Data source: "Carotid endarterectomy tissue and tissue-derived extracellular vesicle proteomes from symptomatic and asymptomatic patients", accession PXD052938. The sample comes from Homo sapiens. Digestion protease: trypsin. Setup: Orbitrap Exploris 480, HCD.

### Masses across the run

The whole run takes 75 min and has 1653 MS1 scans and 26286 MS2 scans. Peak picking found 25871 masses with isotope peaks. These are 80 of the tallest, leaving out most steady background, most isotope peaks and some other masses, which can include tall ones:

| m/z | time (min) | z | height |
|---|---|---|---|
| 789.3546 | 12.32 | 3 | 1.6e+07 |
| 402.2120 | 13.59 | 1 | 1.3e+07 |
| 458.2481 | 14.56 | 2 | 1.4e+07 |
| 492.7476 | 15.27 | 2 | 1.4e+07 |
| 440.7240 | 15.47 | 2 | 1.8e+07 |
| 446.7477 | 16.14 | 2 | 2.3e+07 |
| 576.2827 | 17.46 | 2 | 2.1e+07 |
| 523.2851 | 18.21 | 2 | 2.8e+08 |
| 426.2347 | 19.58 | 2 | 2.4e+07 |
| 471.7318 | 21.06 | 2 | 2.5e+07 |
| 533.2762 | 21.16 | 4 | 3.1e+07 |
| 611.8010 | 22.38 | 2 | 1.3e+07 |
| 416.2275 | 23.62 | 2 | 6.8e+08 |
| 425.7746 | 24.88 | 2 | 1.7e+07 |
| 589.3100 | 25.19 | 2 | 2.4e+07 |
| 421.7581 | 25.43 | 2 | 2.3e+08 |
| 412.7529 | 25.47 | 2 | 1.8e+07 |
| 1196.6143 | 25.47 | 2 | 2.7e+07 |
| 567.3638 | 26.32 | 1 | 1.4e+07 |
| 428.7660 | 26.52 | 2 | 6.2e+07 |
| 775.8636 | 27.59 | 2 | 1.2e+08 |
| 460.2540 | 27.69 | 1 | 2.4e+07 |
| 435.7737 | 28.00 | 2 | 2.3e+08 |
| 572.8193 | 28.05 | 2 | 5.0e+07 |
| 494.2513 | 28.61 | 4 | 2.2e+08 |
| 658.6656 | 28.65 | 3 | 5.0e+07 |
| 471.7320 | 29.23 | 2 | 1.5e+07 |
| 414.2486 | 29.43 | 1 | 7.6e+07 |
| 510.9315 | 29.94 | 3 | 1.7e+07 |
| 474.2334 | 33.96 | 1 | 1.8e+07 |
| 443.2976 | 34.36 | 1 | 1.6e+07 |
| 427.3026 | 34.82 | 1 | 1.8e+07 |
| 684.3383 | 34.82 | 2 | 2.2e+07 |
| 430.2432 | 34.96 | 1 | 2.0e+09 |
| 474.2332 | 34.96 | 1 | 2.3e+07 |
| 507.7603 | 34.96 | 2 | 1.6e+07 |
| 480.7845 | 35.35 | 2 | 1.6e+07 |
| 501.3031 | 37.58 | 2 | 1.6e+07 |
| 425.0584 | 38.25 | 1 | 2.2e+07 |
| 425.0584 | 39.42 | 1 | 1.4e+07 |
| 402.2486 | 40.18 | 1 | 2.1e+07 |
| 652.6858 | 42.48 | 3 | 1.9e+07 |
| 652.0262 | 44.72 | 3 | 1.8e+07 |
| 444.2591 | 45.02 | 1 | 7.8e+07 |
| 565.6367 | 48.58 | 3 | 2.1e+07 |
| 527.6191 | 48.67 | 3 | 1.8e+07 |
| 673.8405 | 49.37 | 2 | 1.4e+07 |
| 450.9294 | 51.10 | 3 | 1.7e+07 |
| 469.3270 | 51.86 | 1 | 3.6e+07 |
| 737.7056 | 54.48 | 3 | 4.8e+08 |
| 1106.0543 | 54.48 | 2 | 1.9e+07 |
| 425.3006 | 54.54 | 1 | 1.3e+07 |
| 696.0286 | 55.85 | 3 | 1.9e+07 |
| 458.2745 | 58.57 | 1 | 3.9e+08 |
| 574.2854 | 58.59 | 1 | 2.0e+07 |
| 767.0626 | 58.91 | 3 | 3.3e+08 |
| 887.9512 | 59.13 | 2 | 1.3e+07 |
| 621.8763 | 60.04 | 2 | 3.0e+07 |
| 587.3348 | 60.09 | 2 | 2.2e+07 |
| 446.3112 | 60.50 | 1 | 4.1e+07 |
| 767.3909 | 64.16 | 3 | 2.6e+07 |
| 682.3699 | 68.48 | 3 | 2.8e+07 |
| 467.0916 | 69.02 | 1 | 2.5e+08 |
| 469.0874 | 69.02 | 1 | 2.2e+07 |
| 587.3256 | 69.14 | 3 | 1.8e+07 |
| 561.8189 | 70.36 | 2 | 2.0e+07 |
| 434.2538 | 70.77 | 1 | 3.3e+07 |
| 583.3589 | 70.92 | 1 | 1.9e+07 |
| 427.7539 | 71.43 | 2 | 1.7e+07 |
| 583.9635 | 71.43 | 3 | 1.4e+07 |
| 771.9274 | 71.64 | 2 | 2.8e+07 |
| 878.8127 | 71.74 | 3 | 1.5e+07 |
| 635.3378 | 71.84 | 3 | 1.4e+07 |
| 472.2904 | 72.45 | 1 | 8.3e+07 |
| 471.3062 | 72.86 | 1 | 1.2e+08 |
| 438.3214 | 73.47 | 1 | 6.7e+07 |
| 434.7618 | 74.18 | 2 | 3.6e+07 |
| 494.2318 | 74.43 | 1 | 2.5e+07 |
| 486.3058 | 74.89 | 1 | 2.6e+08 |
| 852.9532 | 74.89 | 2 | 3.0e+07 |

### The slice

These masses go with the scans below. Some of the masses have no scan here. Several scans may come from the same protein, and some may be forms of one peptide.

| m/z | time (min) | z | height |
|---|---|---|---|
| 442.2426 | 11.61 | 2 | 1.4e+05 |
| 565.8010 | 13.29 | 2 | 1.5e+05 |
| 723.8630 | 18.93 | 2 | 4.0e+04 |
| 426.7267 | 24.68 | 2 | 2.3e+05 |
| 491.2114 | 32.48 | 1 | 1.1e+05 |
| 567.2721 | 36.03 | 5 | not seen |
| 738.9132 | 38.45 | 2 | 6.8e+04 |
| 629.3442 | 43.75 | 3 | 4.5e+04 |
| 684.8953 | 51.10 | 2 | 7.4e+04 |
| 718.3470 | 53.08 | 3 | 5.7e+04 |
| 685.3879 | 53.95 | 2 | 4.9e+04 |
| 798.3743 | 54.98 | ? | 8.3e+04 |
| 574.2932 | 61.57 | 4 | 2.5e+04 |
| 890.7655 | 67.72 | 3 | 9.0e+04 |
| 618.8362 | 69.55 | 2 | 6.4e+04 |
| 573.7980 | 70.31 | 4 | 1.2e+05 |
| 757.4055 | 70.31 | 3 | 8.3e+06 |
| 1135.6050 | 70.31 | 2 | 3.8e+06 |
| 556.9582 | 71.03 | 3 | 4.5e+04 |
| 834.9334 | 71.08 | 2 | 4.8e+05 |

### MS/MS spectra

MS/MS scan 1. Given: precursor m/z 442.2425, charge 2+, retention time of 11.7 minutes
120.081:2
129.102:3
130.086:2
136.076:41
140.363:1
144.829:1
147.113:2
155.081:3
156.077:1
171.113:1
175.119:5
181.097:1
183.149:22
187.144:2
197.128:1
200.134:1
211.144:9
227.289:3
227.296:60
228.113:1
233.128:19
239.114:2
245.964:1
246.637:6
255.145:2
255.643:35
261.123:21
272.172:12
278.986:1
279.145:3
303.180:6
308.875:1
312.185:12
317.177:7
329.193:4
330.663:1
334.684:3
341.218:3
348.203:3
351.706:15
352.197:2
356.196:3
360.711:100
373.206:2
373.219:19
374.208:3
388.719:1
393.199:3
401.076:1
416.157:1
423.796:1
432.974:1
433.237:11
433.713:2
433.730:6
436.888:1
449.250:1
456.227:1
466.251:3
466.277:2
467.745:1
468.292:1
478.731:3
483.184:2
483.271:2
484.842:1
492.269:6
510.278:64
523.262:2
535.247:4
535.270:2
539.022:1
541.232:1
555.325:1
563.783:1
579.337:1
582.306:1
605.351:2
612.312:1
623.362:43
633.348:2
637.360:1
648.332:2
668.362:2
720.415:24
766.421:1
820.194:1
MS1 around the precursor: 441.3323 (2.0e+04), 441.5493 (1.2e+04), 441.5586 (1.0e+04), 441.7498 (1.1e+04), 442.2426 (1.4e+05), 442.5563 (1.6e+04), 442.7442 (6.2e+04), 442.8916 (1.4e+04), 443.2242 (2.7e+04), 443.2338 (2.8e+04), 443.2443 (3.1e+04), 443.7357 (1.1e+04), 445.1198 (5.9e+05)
Top hit: YPIHTPR (prob. 99%)
From: Aggrecan core protein (ACAN, P16112)
Interpreted peaks: 136.076 imm. Y | 175.119 y1 | 183.149 internal PI-CO | 211.144 internal PI | 233.128 a2 | 239.114 internal HT | 246.637 y4-H2O²⁺ | 255.145 y2-NH3 | 255.643 y4²⁺ | 261.123 b2 | 272.172 y2 | 303.180 y5-H2O²⁺ | 312.185 y5²⁺ | 348.203 internal PIH | 351.706 y6-H2O²⁺ | 352.197 y6-NH3²⁺ | 356.196 b3-H2O | 360.711 y6²⁺ | 373.219 y3 | 374.208 b3 | 433.237 precursor-H2O²⁺ | 433.730 precursor-NH3²⁺ | 449.250 internal PIHT | 492.269 y4-H2O | 510.278 y4 | 605.351 y5-H2O | 612.312 b5 | 623.362 y5 | 720.415 y6

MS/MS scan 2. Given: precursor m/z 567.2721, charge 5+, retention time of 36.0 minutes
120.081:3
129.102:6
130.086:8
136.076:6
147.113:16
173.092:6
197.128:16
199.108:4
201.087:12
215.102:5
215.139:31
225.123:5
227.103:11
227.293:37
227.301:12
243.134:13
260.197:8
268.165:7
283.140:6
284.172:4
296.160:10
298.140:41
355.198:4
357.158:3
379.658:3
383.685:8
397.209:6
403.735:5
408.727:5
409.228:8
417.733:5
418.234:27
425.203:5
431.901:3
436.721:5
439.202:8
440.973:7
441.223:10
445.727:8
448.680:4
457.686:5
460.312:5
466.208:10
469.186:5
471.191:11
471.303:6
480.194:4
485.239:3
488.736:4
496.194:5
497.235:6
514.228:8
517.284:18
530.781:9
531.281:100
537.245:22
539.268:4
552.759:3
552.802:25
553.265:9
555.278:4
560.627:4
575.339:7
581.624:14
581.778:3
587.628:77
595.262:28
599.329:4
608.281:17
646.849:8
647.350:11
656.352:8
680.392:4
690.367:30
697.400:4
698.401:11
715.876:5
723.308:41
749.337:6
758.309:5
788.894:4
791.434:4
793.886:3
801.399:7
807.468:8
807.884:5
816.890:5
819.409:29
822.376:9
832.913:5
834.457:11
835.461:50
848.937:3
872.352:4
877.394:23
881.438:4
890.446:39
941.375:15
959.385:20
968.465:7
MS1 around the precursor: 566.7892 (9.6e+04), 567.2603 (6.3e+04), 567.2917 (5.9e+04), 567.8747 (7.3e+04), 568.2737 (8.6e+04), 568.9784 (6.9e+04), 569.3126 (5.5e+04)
Top hit: LGDHGYDNSLPSM(+15.99)HPFLAAHGPAFHK (prob. 90%)
From: Bis(5'-adenosyl)-triphosphatase ENPP4 (ENPP4, Q9Y6X5)
Interpreted peaks: 120.081 imm. F | 129.102 y1-H2O | 130.086 y1-NH3 | 136.076 imm. Y | 147.113 y1 | 284.172 y2 | 379.658 b7²⁺ | 397.209 y7²⁺ | 471.191 b9-H2O²⁺ | 480.194 b9²⁺ | 555.278 y15³⁺ | 587.628 y16³⁺ | 599.329 y5 | 646.849 y12²⁺ | 647.350 y12²⁺ M+1 | 656.352 y6 | 758.309 b7 | 788.894 y14²⁺ | 872.352 b8 | 941.375 b9-H2O | 959.385 b9
Probably co-isolated: ELAEDDSILK (2+, m/z 566.79): 243.134 b2 | 260.197 y2 | 460.312 y4 | 575.339 y5 | 690.367 y6 | 819.409 y7 | 890.446 y8

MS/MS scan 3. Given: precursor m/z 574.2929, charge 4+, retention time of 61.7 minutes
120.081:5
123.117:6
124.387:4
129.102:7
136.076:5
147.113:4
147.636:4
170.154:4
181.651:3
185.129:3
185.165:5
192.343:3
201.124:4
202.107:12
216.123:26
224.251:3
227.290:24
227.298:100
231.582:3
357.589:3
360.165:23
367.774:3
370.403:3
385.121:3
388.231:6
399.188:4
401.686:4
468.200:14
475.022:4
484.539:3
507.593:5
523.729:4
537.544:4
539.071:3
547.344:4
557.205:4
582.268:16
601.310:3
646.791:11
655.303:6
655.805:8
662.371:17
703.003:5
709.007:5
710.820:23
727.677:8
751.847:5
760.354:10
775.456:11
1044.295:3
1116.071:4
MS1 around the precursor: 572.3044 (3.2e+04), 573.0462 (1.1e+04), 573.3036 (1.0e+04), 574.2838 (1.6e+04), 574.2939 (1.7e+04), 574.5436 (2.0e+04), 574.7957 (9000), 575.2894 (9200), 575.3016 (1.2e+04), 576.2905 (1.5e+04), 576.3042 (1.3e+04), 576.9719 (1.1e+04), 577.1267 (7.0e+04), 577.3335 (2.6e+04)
Top hit: M(+15.99)RFVDHVFDEQVIDSLTVK (prob. 90%)
From: Dolichyl-diphosphooligosaccharide--protein glycosyltransferase subunit 1 (RPN1, P04843)
Interpreted peaks: 120.081 imm. F | 129.102 y1-H2O | 147.113 y1 | 388.231 y7²⁺ | 401.686 b6²⁺ | 547.344 y5 | 582.268 b9²⁺ | 601.310 b5-CH4SO | 646.791 b10²⁺ | 662.371 y6 | 710.820 b11²⁺ | 751.847 b12-NH3²⁺ | 760.354 b12²⁺ | 775.456 y7

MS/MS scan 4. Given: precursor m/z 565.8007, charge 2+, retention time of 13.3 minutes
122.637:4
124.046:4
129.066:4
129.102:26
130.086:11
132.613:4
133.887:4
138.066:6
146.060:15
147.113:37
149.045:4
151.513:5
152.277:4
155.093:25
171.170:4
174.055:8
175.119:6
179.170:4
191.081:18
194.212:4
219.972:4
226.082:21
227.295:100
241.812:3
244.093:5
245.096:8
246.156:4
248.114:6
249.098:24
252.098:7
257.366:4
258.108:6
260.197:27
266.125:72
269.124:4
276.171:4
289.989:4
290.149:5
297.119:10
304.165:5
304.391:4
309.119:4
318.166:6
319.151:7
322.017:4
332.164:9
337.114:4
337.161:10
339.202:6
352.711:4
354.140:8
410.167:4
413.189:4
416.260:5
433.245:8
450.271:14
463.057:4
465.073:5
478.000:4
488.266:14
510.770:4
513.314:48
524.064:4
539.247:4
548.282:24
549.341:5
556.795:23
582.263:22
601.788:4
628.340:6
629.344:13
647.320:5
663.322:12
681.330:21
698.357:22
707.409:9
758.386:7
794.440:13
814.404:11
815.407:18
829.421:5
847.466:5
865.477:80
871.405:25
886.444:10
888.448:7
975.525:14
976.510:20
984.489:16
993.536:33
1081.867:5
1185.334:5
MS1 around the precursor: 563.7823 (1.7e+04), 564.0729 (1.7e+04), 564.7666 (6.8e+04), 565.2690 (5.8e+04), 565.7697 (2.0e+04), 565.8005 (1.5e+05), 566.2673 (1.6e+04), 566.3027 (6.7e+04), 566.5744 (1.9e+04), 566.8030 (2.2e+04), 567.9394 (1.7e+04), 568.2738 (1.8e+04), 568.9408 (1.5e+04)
Top hit: HQASGTVW(+3.99)LK (prob. 90%)
From: Integrin alpha-7 (ITGA7, Q13683)
Interpreted peaks: 129.102 y1-H2O | 130.086 y1-NH3 | 147.113 y1 | 248.114 b2-H2O | 249.098 b2-NH3 | 260.197 y2 | 266.125 b2 | 276.171 internal W(+3.99)L-CO | 290.149 internal VW(+3.99) | 304.165 internal W(+3.99)L | 319.151 b3-H2O | 332.164 b7-H2O²⁺ | 337.161 b3 | 433.245 y8²⁺ | 450.271 y3 | 488.266 y9-H2O²⁺ | 549.341 y4 | 556.795 precursor-H2O²⁺ | 582.263 b6 | 663.322 b7-H2O | 681.330 b7 | 707.409 y6 | 794.440 y7 | 847.466 y8-H2O | 865.477 y8 | 871.405 b8 | 975.525 y9-H2O | 976.510 y9-NH3 | 984.489 b9 | 993.536 y9

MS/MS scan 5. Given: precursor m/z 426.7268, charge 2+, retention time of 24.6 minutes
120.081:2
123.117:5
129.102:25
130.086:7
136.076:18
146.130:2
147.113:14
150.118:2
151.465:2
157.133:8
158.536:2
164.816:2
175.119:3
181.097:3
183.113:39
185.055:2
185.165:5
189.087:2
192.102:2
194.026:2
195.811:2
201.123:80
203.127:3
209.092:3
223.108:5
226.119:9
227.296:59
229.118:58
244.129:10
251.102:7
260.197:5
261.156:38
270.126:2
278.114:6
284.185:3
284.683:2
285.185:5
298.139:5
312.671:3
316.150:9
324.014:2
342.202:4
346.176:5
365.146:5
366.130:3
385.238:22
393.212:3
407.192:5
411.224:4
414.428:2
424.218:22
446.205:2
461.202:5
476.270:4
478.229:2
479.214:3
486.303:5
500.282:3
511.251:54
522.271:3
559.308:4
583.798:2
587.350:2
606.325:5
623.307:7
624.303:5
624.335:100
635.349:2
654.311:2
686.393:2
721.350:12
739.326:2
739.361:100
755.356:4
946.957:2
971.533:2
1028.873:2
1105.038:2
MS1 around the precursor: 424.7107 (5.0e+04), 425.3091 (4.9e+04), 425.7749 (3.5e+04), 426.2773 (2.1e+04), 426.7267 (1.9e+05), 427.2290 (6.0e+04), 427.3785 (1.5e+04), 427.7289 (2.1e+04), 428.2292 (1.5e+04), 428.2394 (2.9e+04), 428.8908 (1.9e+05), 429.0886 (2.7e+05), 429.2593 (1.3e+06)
Top hit: LDLSYNK (prob. 85%); alternatively IDLSYNK (prob. 15%)
The sequence fits with Ile and with Leu.
From: Lumican (LUM, P51884) (or a close relative)
Interpreted peaks (best match): 129.102 y1-H2O | 130.086 y1-NH3 | 136.076 imm. Y | 147.113 y1 | 201.123 a2 | 223.108 internal SY-CO | 229.118 b2 | 244.129 y2-NH3 | 251.102 internal SY | 261.156 y2 | 278.114 internal YN | 298.139 internal DLS-H2O | 312.671 y5²⁺ | 316.150 internal DLS | 342.202 b3 | 365.146 internal SYN | 407.192 y3-NH3 | 411.224 b4-H2O | 424.218 y3 | 478.229 internal LSYN | 479.214 internal DLSY | 511.251 y4 | 606.325 y5-H2O | 624.335 y5 | 721.350 y6-H2O | 739.361 y6

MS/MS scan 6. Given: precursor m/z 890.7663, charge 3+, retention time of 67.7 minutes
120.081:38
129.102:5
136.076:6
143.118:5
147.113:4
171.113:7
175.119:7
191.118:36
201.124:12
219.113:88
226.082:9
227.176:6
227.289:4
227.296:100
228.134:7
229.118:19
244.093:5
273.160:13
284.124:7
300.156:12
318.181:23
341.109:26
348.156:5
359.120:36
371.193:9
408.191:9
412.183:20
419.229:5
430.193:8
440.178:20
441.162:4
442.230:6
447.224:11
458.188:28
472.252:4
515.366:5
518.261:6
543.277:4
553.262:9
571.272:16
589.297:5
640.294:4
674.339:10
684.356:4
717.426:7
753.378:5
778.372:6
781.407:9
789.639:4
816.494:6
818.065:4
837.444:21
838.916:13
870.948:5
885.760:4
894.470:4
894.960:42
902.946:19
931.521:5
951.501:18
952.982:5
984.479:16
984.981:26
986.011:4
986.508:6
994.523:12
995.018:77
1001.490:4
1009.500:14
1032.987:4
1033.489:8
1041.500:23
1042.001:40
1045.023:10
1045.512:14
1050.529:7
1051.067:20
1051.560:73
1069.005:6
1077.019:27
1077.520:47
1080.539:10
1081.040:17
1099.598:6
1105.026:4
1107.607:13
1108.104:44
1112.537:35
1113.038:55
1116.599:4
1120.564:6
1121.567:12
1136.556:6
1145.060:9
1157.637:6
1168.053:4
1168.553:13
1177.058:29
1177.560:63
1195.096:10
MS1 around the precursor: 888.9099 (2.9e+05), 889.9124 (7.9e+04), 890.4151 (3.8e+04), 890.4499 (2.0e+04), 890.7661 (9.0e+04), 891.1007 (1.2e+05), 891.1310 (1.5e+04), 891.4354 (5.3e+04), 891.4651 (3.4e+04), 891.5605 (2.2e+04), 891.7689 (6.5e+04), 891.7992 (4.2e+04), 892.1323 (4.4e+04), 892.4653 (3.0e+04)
Top hit: FAVEAANYQDTIGRLQDEIQNM(+15.99)K (prob. 99%)
From: Vimentin (VIM, P08670)
Interpreted peaks: 120.081 imm. F | 129.102 y1-H2O | 136.076 imm. Y | 147.113 y1 | 191.118 a2 | 219.113 b2 | 300.156 internal AVE | 318.181 b3 | 371.193 internal EIQ | 408.191 y3 | 419.229 a4 | 447.224 b4 | 472.252 y4-CH4SO | 518.261 b5 | 589.297 b6 | 674.339 y11²⁺ | 778.372 y6 | 781.407 y13²⁺ | 818.065 y21³⁺ | 838.916 y14²⁺ | 870.948 y15-CH4SO²⁺ | 902.946 y15²⁺ | 984.479 y16²⁺ | 984.981 y16²⁺ M+1 | 1009.500 y17-CH4SO²⁺ | 1032.987 y17-NH3²⁺ | 1033.489 y17-NH3²⁺ M+1 | 1041.500 y17²⁺ | 1042.001 y17²⁺ M+1 | 1045.023 y18-CH4SO²⁺ | 1077.019 y18²⁺ | 1077.520 y18²⁺ M+1 | 1080.539 y19-CH4SO²⁺ | 1081.040 y19-CH4SO²⁺ M+1 | 1112.537 y19²⁺ | 1113.038 y19²⁺ M+1 | 1145.060 y20-CH4SO²⁺ | 1168.053 y20-H2O²⁺ | 1168.553 y20-NH3²⁺ | 1177.058 y20²⁺ | 1177.560 y20²⁺ M+1

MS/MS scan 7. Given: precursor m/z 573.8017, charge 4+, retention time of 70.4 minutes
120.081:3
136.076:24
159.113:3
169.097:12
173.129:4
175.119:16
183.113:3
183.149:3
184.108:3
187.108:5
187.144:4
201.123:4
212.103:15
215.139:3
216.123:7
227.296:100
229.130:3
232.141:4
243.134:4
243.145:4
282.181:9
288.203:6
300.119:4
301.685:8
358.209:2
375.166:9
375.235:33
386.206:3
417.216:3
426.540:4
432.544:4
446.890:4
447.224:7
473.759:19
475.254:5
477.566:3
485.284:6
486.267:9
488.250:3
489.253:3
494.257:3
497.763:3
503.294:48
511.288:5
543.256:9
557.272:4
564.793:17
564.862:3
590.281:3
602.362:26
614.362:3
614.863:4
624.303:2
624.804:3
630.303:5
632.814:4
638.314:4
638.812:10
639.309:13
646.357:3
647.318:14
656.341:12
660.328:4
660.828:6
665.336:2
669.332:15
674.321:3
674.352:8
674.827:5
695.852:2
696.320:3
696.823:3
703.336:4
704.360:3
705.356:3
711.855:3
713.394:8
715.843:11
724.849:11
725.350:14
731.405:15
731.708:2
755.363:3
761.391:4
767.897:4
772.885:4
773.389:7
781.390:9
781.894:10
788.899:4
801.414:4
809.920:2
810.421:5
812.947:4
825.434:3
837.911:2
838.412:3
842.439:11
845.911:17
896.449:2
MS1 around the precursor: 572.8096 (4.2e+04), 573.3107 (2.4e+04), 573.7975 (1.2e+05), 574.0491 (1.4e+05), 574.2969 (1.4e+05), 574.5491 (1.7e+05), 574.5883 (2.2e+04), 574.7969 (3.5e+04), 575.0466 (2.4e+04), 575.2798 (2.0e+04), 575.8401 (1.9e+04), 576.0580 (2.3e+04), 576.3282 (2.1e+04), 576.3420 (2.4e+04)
Top hit: VSLPNYPAIPSDATLEVQSLR with a sodium ion in place of a proton (+21.982 Da) (unlocalised) (prob. 90%)
From: Aggrecan core protein (ACAN, P16112)
Interpreted peaks: 136.076 imm. Y | 159.113 a2 | 169.097 b2-H2O | 175.119 y1 | 187.108 b2 | 243.145 y4-H2O²⁺ | 282.181 b3-H2O | 288.203 y2 | 301.685 y5²⁺ | 358.209 y3-NH3 | 375.166 internal PNY | 375.235 y3 | 485.284 y4-H2O | 486.267 y4-NH3 | 488.250 internal LPNY | 494.257 b5-NH3 | 503.294 y4 | 511.288 b5 | 543.256 internal PNYPA | 602.362 y5 | 646.357 a6 | 656.341 b6-H2O | 660.328 y12-H2O²⁺ | 660.828 y12-NH3²⁺ | 669.332 y12²⁺ | 674.352 b6 | 713.394 y6-H2O | 731.405 y6 | 761.391 y14²⁺ | 801.414 y15-NH3²⁺ | 809.920 y15²⁺ | 842.439 b8

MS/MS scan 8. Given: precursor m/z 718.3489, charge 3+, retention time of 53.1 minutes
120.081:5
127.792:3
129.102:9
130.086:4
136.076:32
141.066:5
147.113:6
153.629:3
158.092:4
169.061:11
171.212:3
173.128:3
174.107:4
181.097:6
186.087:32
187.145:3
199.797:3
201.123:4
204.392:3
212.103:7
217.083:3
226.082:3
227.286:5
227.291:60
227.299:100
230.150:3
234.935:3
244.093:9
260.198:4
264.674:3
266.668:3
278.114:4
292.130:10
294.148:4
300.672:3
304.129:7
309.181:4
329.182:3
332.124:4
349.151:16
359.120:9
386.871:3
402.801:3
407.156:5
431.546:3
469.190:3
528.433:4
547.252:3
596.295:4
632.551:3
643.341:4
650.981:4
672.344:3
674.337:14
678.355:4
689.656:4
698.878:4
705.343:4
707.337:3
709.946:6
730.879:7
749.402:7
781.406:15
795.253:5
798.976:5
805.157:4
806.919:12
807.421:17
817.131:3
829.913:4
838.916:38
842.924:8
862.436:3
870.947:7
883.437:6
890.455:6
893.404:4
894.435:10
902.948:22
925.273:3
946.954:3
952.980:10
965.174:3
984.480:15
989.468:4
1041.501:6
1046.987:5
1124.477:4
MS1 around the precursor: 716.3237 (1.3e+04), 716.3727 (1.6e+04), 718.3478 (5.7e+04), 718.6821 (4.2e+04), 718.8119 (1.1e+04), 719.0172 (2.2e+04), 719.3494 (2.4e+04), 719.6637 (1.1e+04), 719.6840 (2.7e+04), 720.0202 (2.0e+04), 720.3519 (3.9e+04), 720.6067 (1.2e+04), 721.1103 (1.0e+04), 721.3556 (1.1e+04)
Compared with scan 6, the neutral mass is about 517.25 Da lighter. Shared peaks include scan 6's y1, y11²⁺, y13²⁺, y14²⁺, y15²⁺, y16²⁺ and y17²⁺.
Top hit: ANYQDTIGRLQDEIQNM(+15.99)K (prob. 99%)
From: Vimentin (VIM, P08670)
Interpreted peaks: 129.102 y1-H2O | 130.086 y1-NH3 | 136.076 imm. Y | 147.113 y1 | 158.092 a2 | 169.061 b2-NH3 | 186.087 b2 | 230.150 y2-CH4SO | 294.148 y2 | 332.124 b3-NH3 | 349.151 b3 | 407.156 internal YQD | 674.337 y11²⁺ | 698.878 y12-CH4SO²⁺ | 730.879 y12²⁺ | 749.402 y13-CH4SO²⁺ | 781.406 y13²⁺ | 806.919 y14-CH4SO²⁺ | 807.421 y14-CH4SO²⁺ M+1 | 829.913 y14-H2O²⁺ | 838.916 y14²⁺ | 870.947 y15-CH4SO²⁺ | 893.404 y7 | 894.435 y15-NH3²⁺ | 902.948 y15²⁺ | 984.480 y16²⁺ | 1041.501 y17²⁺

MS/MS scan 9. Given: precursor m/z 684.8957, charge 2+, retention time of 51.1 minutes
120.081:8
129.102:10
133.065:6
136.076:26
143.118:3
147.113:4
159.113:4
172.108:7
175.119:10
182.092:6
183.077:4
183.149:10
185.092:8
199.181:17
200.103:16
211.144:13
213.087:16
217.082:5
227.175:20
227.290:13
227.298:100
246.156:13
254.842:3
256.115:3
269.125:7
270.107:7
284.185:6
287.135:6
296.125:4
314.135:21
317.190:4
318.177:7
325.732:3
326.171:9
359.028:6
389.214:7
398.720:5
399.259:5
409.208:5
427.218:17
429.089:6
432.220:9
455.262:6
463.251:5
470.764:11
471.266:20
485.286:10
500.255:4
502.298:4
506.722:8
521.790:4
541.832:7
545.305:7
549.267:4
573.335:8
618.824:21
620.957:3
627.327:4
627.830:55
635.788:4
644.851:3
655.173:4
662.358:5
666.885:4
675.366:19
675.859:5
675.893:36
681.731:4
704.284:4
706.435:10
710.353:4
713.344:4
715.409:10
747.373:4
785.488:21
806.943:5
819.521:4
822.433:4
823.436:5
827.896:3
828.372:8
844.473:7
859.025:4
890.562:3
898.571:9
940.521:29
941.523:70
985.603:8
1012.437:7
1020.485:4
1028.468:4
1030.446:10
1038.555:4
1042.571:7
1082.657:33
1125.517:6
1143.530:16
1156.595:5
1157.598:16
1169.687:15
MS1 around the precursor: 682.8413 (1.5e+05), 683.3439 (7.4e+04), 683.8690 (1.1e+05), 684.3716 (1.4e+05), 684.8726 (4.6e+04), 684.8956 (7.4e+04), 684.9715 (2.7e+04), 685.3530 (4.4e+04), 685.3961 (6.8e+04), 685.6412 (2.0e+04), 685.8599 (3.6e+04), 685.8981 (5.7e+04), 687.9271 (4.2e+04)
Top hit: QASPSIVIALAGNK (prob. 99%)
From: Ras-related protein Rab-5B (RAB5B, P61020)
Interpreted peaks: 129.102 y1-H2O | 147.113 y1 | 172.108 a2 | 182.092 b2-H2O | 183.077 b2-NH3 | 200.103 b2 | 269.125 b3-H2O | 270.107 b3-NH3 | 287.135 b3 | 318.177 y3 | 389.214 y4 | 502.298 y5 | 541.832 y11²⁺ | 573.335 y6 | 675.893 precursor-H2O²⁺ | 785.488 y8 | 898.571 y9 | 985.603 y10 | 1082.657 y11 | 1169.687 y12
Probably co-isolated: LPDTPQGLLGEAR (2+, m/z 683.87): 175.119 y1 | 211.144 b2 | 246.156 y2 | 326.171 b3 | 427.218 b4 | 432.220 y4 | 545.305 y5 | 715.409 y7 | 822.433 b8 | 940.521 y9 | 1156.595 y11

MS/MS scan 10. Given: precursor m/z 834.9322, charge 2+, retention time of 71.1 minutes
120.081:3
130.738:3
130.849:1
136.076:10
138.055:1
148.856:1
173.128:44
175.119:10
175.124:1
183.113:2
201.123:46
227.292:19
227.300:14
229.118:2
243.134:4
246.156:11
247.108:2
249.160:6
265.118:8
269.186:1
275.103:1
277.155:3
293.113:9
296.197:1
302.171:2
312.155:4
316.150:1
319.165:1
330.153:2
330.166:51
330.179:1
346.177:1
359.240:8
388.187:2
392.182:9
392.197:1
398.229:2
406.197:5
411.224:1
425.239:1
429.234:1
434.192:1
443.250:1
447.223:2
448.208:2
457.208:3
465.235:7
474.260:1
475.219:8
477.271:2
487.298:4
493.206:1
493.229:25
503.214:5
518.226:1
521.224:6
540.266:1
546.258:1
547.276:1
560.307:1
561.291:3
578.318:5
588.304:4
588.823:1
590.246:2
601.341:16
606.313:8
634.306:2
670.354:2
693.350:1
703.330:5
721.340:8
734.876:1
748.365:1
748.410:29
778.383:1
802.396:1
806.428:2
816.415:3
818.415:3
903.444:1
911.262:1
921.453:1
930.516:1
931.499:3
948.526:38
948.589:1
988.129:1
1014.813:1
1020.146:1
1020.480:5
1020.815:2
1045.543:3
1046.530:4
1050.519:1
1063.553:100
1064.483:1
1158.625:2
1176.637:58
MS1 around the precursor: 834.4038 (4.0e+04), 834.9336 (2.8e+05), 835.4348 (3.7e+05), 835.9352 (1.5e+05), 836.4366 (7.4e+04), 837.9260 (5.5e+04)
Top hit: SLEYLDLSFNQIAR (prob. 99%)
From: Lumican (LUM, P51884)
Interpreted peaks: 120.081 imm. F | 136.076 imm. Y | 173.128 a2 | 175.119 y1 | 183.113 b2-H2O | 201.123 b2 | 229.118 internal LD | 243.134 internal LE | 246.156 y2 | 249.160 internal YL-CO | 265.118 internal EY-CO | 275.103 internal EY-H2O | 277.155 internal YL | 293.113 internal EY | 302.171 a3 | 312.155 b3-H2O | 316.150 internal DLS | 330.166 b3 | 359.240 y3 | 388.187 internal LEY-H2O | 392.182 internal YLD | 406.197 internal LEY | 429.234 internal LDLS | 465.235 a4 | 475.219 b4-H2O | 487.298 y4 | 493.229 b4 | 521.224 internal EYLD | 578.318 a5 | 588.304 b5-H2O | 588.823 y10²⁺ | 601.341 y5 | 606.313 b5 | 670.354 y11²⁺ | 693.350 a6 | 703.330 b6-H2O | 721.340 b6 | 734.876 y12²⁺ | 748.410 y6 | 816.415 b7-H2O | 818.415 y7-NH3 | 903.444 b8-H2O | 921.453 b8 | 930.516 y8-H2O | 931.499 y8-NH3 | 948.526 y8 | 1045.543 y9-H2O | 1046.530 y9-NH3 | 1050.519 b9-H2O | 1063.553 y9 | 1158.625 y10-H2O | 1176.637 y10

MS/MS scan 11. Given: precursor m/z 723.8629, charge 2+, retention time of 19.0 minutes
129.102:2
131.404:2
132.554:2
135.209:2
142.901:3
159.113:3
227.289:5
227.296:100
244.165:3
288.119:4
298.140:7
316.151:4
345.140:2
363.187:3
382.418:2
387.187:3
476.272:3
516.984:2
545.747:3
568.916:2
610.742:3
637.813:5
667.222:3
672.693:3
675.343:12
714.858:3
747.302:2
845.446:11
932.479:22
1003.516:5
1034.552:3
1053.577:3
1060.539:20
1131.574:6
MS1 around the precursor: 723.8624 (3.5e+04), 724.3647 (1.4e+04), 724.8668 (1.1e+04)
Top hit: VSEAGASGITEAQAR (prob. 90%)
From: SUN domain-containing protein 1 (SUN1, O94901)
Interpreted peaks: 159.113 a2 | 288.119 internal SEA | 298.140 b3-H2O | 316.151 b3 | 345.140 internal SEAG | 387.187 b4 | 675.343 y6 | 714.858 precursor-H2O²⁺ | 845.446 y8 | 932.479 y9 | 1003.516 y10 | 1060.539 y11 | 1131.574 y12

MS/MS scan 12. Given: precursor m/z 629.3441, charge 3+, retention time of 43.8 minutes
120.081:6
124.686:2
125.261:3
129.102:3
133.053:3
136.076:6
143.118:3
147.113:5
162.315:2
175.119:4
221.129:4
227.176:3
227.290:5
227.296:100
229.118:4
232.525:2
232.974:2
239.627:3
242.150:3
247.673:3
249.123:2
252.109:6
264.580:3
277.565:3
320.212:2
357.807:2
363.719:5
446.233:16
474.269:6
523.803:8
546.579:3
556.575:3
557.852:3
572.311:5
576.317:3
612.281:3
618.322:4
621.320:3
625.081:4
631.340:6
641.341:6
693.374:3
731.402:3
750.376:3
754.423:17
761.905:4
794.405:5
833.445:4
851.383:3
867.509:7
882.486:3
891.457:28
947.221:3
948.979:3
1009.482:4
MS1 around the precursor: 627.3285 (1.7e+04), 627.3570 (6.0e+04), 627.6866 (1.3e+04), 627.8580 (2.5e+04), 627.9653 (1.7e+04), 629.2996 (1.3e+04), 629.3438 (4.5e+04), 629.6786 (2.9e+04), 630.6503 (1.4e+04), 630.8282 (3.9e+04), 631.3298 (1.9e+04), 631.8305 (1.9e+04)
Top hit: LVHQYLLQPYGQEGLK (prob. 90%)
From: Inactive heparanase-2 (HPSE2, Q8WWQ2)
Interpreted peaks: 129.102 y1-H2O | 136.076 imm. Y | 147.113 y1 | 446.233 y8²⁺ | 631.340 y6 | 641.341 b5 | 754.423 b6 | 794.405 y7 | 867.509 b7 | 891.457 y8

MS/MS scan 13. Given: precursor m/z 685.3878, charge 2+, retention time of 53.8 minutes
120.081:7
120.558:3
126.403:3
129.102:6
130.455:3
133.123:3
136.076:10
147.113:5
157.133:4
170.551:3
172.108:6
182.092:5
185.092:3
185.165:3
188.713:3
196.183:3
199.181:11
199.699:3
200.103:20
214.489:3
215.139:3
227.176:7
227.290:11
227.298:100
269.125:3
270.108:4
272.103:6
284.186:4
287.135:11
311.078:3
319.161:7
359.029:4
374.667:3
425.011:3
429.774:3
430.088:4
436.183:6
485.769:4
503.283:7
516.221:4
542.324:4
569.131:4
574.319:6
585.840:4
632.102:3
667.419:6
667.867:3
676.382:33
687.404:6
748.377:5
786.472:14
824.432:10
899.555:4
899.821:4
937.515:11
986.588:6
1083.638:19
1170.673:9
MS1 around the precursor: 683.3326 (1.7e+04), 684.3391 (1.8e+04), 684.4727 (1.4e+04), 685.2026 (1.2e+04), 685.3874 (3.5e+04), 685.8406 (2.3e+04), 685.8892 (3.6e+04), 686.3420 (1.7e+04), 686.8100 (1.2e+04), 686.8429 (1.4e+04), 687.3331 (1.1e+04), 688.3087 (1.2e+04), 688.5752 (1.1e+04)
Relative to scan 9, the neutral mass is about 0.98 Da heavier. Shared peaks include that scan's b2, b3 and y1. Moved by the same mass: scan 9's y3 to 319.161, y5 to 503.283, y6 to 574.319, y8 to 786.472, y9 to 899.555.
Top hit: QASPSIVIALAGN(+0.98)K (prob. 98%)
From: Ras-related protein Rab-5B (RAB5B, P61020)
Interpreted peaks: 129.102 y1-H2O | 147.113 y1 | 172.108 a2 | 182.092 b2-H2O | 200.103 b2 | 269.125 b3-H2O | 270.108 b3-NH3 | 287.135 b3 | 319.161 y3 | 503.283 y5 | 542.324 y11²⁺ | 574.319 y6 | 585.840 y12²⁺ | 676.382 precursor-H2O²⁺ | 687.404 y7 | 786.472 y8 | 899.555 y9 | 986.588 y10 | 1083.638 y11 | 1170.673 y12

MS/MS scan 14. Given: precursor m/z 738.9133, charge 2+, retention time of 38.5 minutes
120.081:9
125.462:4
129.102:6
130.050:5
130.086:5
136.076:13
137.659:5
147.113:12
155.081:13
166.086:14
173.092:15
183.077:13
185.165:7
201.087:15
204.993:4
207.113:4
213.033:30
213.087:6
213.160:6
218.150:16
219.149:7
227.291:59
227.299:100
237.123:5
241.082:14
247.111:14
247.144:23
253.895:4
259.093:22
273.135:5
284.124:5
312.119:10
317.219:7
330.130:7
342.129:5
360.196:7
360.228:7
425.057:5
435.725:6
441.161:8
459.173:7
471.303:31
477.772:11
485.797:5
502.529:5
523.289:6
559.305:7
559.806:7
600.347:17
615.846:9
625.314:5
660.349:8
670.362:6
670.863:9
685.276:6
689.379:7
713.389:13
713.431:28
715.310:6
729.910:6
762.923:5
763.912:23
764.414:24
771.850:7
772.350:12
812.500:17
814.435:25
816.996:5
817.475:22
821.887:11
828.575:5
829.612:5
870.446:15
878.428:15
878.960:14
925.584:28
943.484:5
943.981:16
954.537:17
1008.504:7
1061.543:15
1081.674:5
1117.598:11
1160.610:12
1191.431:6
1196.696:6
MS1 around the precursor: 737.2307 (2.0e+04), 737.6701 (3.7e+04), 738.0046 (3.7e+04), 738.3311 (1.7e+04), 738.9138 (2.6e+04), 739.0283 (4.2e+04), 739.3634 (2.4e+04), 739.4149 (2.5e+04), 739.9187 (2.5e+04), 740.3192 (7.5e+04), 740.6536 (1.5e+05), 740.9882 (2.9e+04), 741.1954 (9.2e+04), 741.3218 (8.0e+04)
Top hit: VFIYHGSSLGVVAK (prob. 99%)
From: Integrin alpha-7 (ITGA7, Q13683)
Interpreted peaks: 120.081 imm. F | 129.102 y1-H2O | 130.086 y1-NH3 | 136.076 imm. Y | 147.113 y1 | 218.150 y2 | 219.149 a2 | 247.144 b2 | 317.219 y3 | 360.228 b3 | 477.772 y10²⁺ | 523.289 b4 | 559.305 y11²⁺ | 559.806 y11²⁺ M+1 | 615.846 y12²⁺ | 660.349 b5 | 689.379 y13²⁺ | 729.910 precursor-H2O²⁺ | 817.475 y9 | 954.537 y10 | 1061.543 b10 | 1117.598 y11 | 1160.610 b11

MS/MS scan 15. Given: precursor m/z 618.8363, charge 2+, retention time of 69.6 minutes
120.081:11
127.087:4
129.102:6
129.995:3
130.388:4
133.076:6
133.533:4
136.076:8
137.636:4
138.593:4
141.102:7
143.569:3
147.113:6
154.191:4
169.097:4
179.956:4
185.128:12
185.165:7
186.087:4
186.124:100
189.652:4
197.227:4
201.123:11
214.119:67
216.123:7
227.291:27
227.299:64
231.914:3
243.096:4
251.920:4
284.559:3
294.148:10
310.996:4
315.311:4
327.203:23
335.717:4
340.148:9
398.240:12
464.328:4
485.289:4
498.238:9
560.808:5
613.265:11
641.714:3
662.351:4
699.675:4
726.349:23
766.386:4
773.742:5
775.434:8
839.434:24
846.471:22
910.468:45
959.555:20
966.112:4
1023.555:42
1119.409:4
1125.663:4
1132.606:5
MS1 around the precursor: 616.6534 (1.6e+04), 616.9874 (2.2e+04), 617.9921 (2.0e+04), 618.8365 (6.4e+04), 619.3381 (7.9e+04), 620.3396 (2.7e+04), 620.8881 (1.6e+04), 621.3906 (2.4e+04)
Top hit: NVIALLDGFM(+15.99)K (prob. 99%)
From: Inactive heparanase-2 (HPSE2, Q8WWQ2)
Interpreted peaks: 120.081 imm. F | 129.102 y1-H2O | 147.113 y1 | 185.128 internal IA | 186.124 a2 | 214.119 b2 | 294.148 y2 | 327.203 b3 | 398.240 b4 | 498.238 y4 | 613.265 y5 | 662.351 y6-CH4SO | 726.349 y6 | 775.434 y7-CH4SO | 839.434 y7 | 846.471 y8-CH4SO | 910.468 y8 | 959.555 y9-CH4SO | 1023.555 y9

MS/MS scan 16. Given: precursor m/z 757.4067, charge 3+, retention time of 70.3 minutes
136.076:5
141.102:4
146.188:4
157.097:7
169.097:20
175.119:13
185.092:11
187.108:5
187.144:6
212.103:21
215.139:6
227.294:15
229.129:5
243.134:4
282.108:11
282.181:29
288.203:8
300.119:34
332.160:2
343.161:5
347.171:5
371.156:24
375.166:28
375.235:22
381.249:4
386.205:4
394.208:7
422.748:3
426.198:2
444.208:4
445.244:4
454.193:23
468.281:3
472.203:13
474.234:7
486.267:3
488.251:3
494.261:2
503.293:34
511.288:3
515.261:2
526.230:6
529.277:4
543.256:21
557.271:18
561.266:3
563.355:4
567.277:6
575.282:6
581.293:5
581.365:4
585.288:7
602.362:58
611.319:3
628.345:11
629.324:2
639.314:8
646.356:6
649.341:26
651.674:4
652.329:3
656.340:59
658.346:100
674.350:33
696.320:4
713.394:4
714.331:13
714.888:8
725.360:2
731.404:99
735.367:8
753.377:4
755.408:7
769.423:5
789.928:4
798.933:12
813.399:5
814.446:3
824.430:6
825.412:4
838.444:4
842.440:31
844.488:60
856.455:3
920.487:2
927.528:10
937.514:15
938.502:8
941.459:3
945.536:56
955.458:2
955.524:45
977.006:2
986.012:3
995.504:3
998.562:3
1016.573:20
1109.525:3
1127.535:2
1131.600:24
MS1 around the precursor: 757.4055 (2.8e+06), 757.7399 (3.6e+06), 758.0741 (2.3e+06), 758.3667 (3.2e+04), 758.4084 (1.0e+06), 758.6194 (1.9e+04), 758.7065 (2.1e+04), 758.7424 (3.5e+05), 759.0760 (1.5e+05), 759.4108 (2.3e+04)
Relative to scan 7, the neutral mass is about 21.98 Da lighter. The peaks in common include that scan's b6, b8, y1, y2, y3, y4, y5 and y6. Moved by the same mass, divided by the ion's charge: that scan's y12²⁺ to 658.346, y15²⁺ to 798.933.
Top hit: VSLPNYPAIPSDATLEVQSLR (prob. 99%)
From: Aggrecan core protein (ACAN, P16112)
Interpreted peaks: 136.076 imm. Y | 157.097 internal PS-CO | 169.097 b2-H2O | 175.119 y1 | 185.092 internal PS | 187.108 b2 | 187.144 internal TL-CO | 212.103 internal PN | 215.139 internal TL | 243.134 internal LE | 282.108 internal PSD-H2O | 282.181 b3-H2O | 288.203 y2 | 300.119 internal PSD | 332.160 internal YPA | 371.156 internal PSDA | 375.166 internal PNY | 375.235 y3 | 422.748 y7²⁺ | 444.208 internal EVQS | 445.244 internal YPAI | 472.203 internal PSDAT | 486.267 y4-NH3 | 488.251 internal LPNY | 494.261 b5-NH3 | 503.293 y4 | 511.288 b5 | 543.256 internal PNYPA | 581.293 internal PAIPSD | 585.288 internal PSDATL | 602.362 y5 | 646.356 a6 | 649.341 y12-H2O²⁺ | 656.340 b6-H2O | 658.346 y12²⁺ | 674.350 b6 | 713.394 y6-H2O | 714.888 y13²⁺ | 731.404 y6 | 789.928 y15-H2O²⁺ | 798.933 y15²⁺ | 814.446 a8 | 824.430 b8-H2O | 825.412 b8-NH3 | 842.440 b8 | 844.488 y7 | 927.528 y8-H2O | 937.514 b9-H2O | 938.502 b9-NH3 | 945.536 y8 | 955.524 b9 | 977.006 y18-H2O²⁺ | 986.012 y18²⁺ | 998.562 y9-H2O | 1016.573 y9 | 1131.600 y10

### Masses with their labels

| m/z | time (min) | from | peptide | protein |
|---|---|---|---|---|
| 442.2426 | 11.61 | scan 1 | YPIHTPR | ACAN |
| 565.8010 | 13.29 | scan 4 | HQASGTVW(+3.99)LK | ITGA7 |
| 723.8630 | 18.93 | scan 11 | VSEAGASGITEAQAR | SUN1 |
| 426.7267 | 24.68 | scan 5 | LDLSYNK | LUM (or a close relative) |
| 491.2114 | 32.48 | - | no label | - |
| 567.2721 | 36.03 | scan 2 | LGDHGYDNSLPSM(+15.99)HPFLAAHGPAFHK | ENPP4 |
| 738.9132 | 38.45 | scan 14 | VFIYHGSSLGVVAK | ITGA7 |
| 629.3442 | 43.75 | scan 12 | LVHQYLLQPYGQEGLK | HPSE2 |
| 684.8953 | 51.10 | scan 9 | QASPSIVIALAGNK | RAB5B |
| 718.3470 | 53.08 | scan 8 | ANYQDTIGRLQDEIQNM(+15.99)K | VIM |
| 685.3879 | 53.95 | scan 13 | QASPSIVIALAGN(+0.98)K | RAB5B |
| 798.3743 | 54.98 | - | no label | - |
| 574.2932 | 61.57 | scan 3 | M(+15.99)RFVDHVFDEQVIDSLTVK | RPN1 |
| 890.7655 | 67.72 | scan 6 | FAVEAANYQDTIGRLQDEIQNM(+15.99)K | VIM |
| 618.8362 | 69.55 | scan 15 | NVIALLDGFM(+15.99)K | HPSE2 |
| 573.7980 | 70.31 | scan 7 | VSLPNYPAIPSDATLEVQSLR plus a sodium ion in place of a proton (+21.982 Da), site not determined | ACAN |
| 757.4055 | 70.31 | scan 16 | VSLPNYPAIPSDATLEVQSLR | ACAN |
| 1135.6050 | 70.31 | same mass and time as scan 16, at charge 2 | VSLPNYPAIPSDATLEVQSLR | ACAN |
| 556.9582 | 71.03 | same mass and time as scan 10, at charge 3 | SLEYLDLSFNQIAR | LUM |
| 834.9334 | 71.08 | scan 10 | SLEYLDLSFNQIAR | LUM |

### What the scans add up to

- Scans 1, 7 and 16: 2 peptides of Aggrecan core protein (ACAN, P16112). These scans cover residues 104-124 and 211-217 of its 2530 residues.
- Scans 4 and 14: 2 peptides of Integrin alpha-7 (ITGA7, Q13683). These scans cover residues 455-468 and 599-608 of its 1181 residues.
- Scans 5 and 10: 2 peptides of Lumican (LUM, P51884). These scans cover residues 185-198 and 259-265 of its 338 residues. 1 of the peptides could also come from a close relative.
- Scans 6 and 8: 2 peptides of Vimentin (VIM, P08670). These scans cover residues 351-373 of its 466 residues.
- Scans 12 and 15: 2 peptides of Inactive heparanase-2 (HPSE2, Q8WWQ2). These scans cover residues 312-322 and 521-536 of its 592 residues.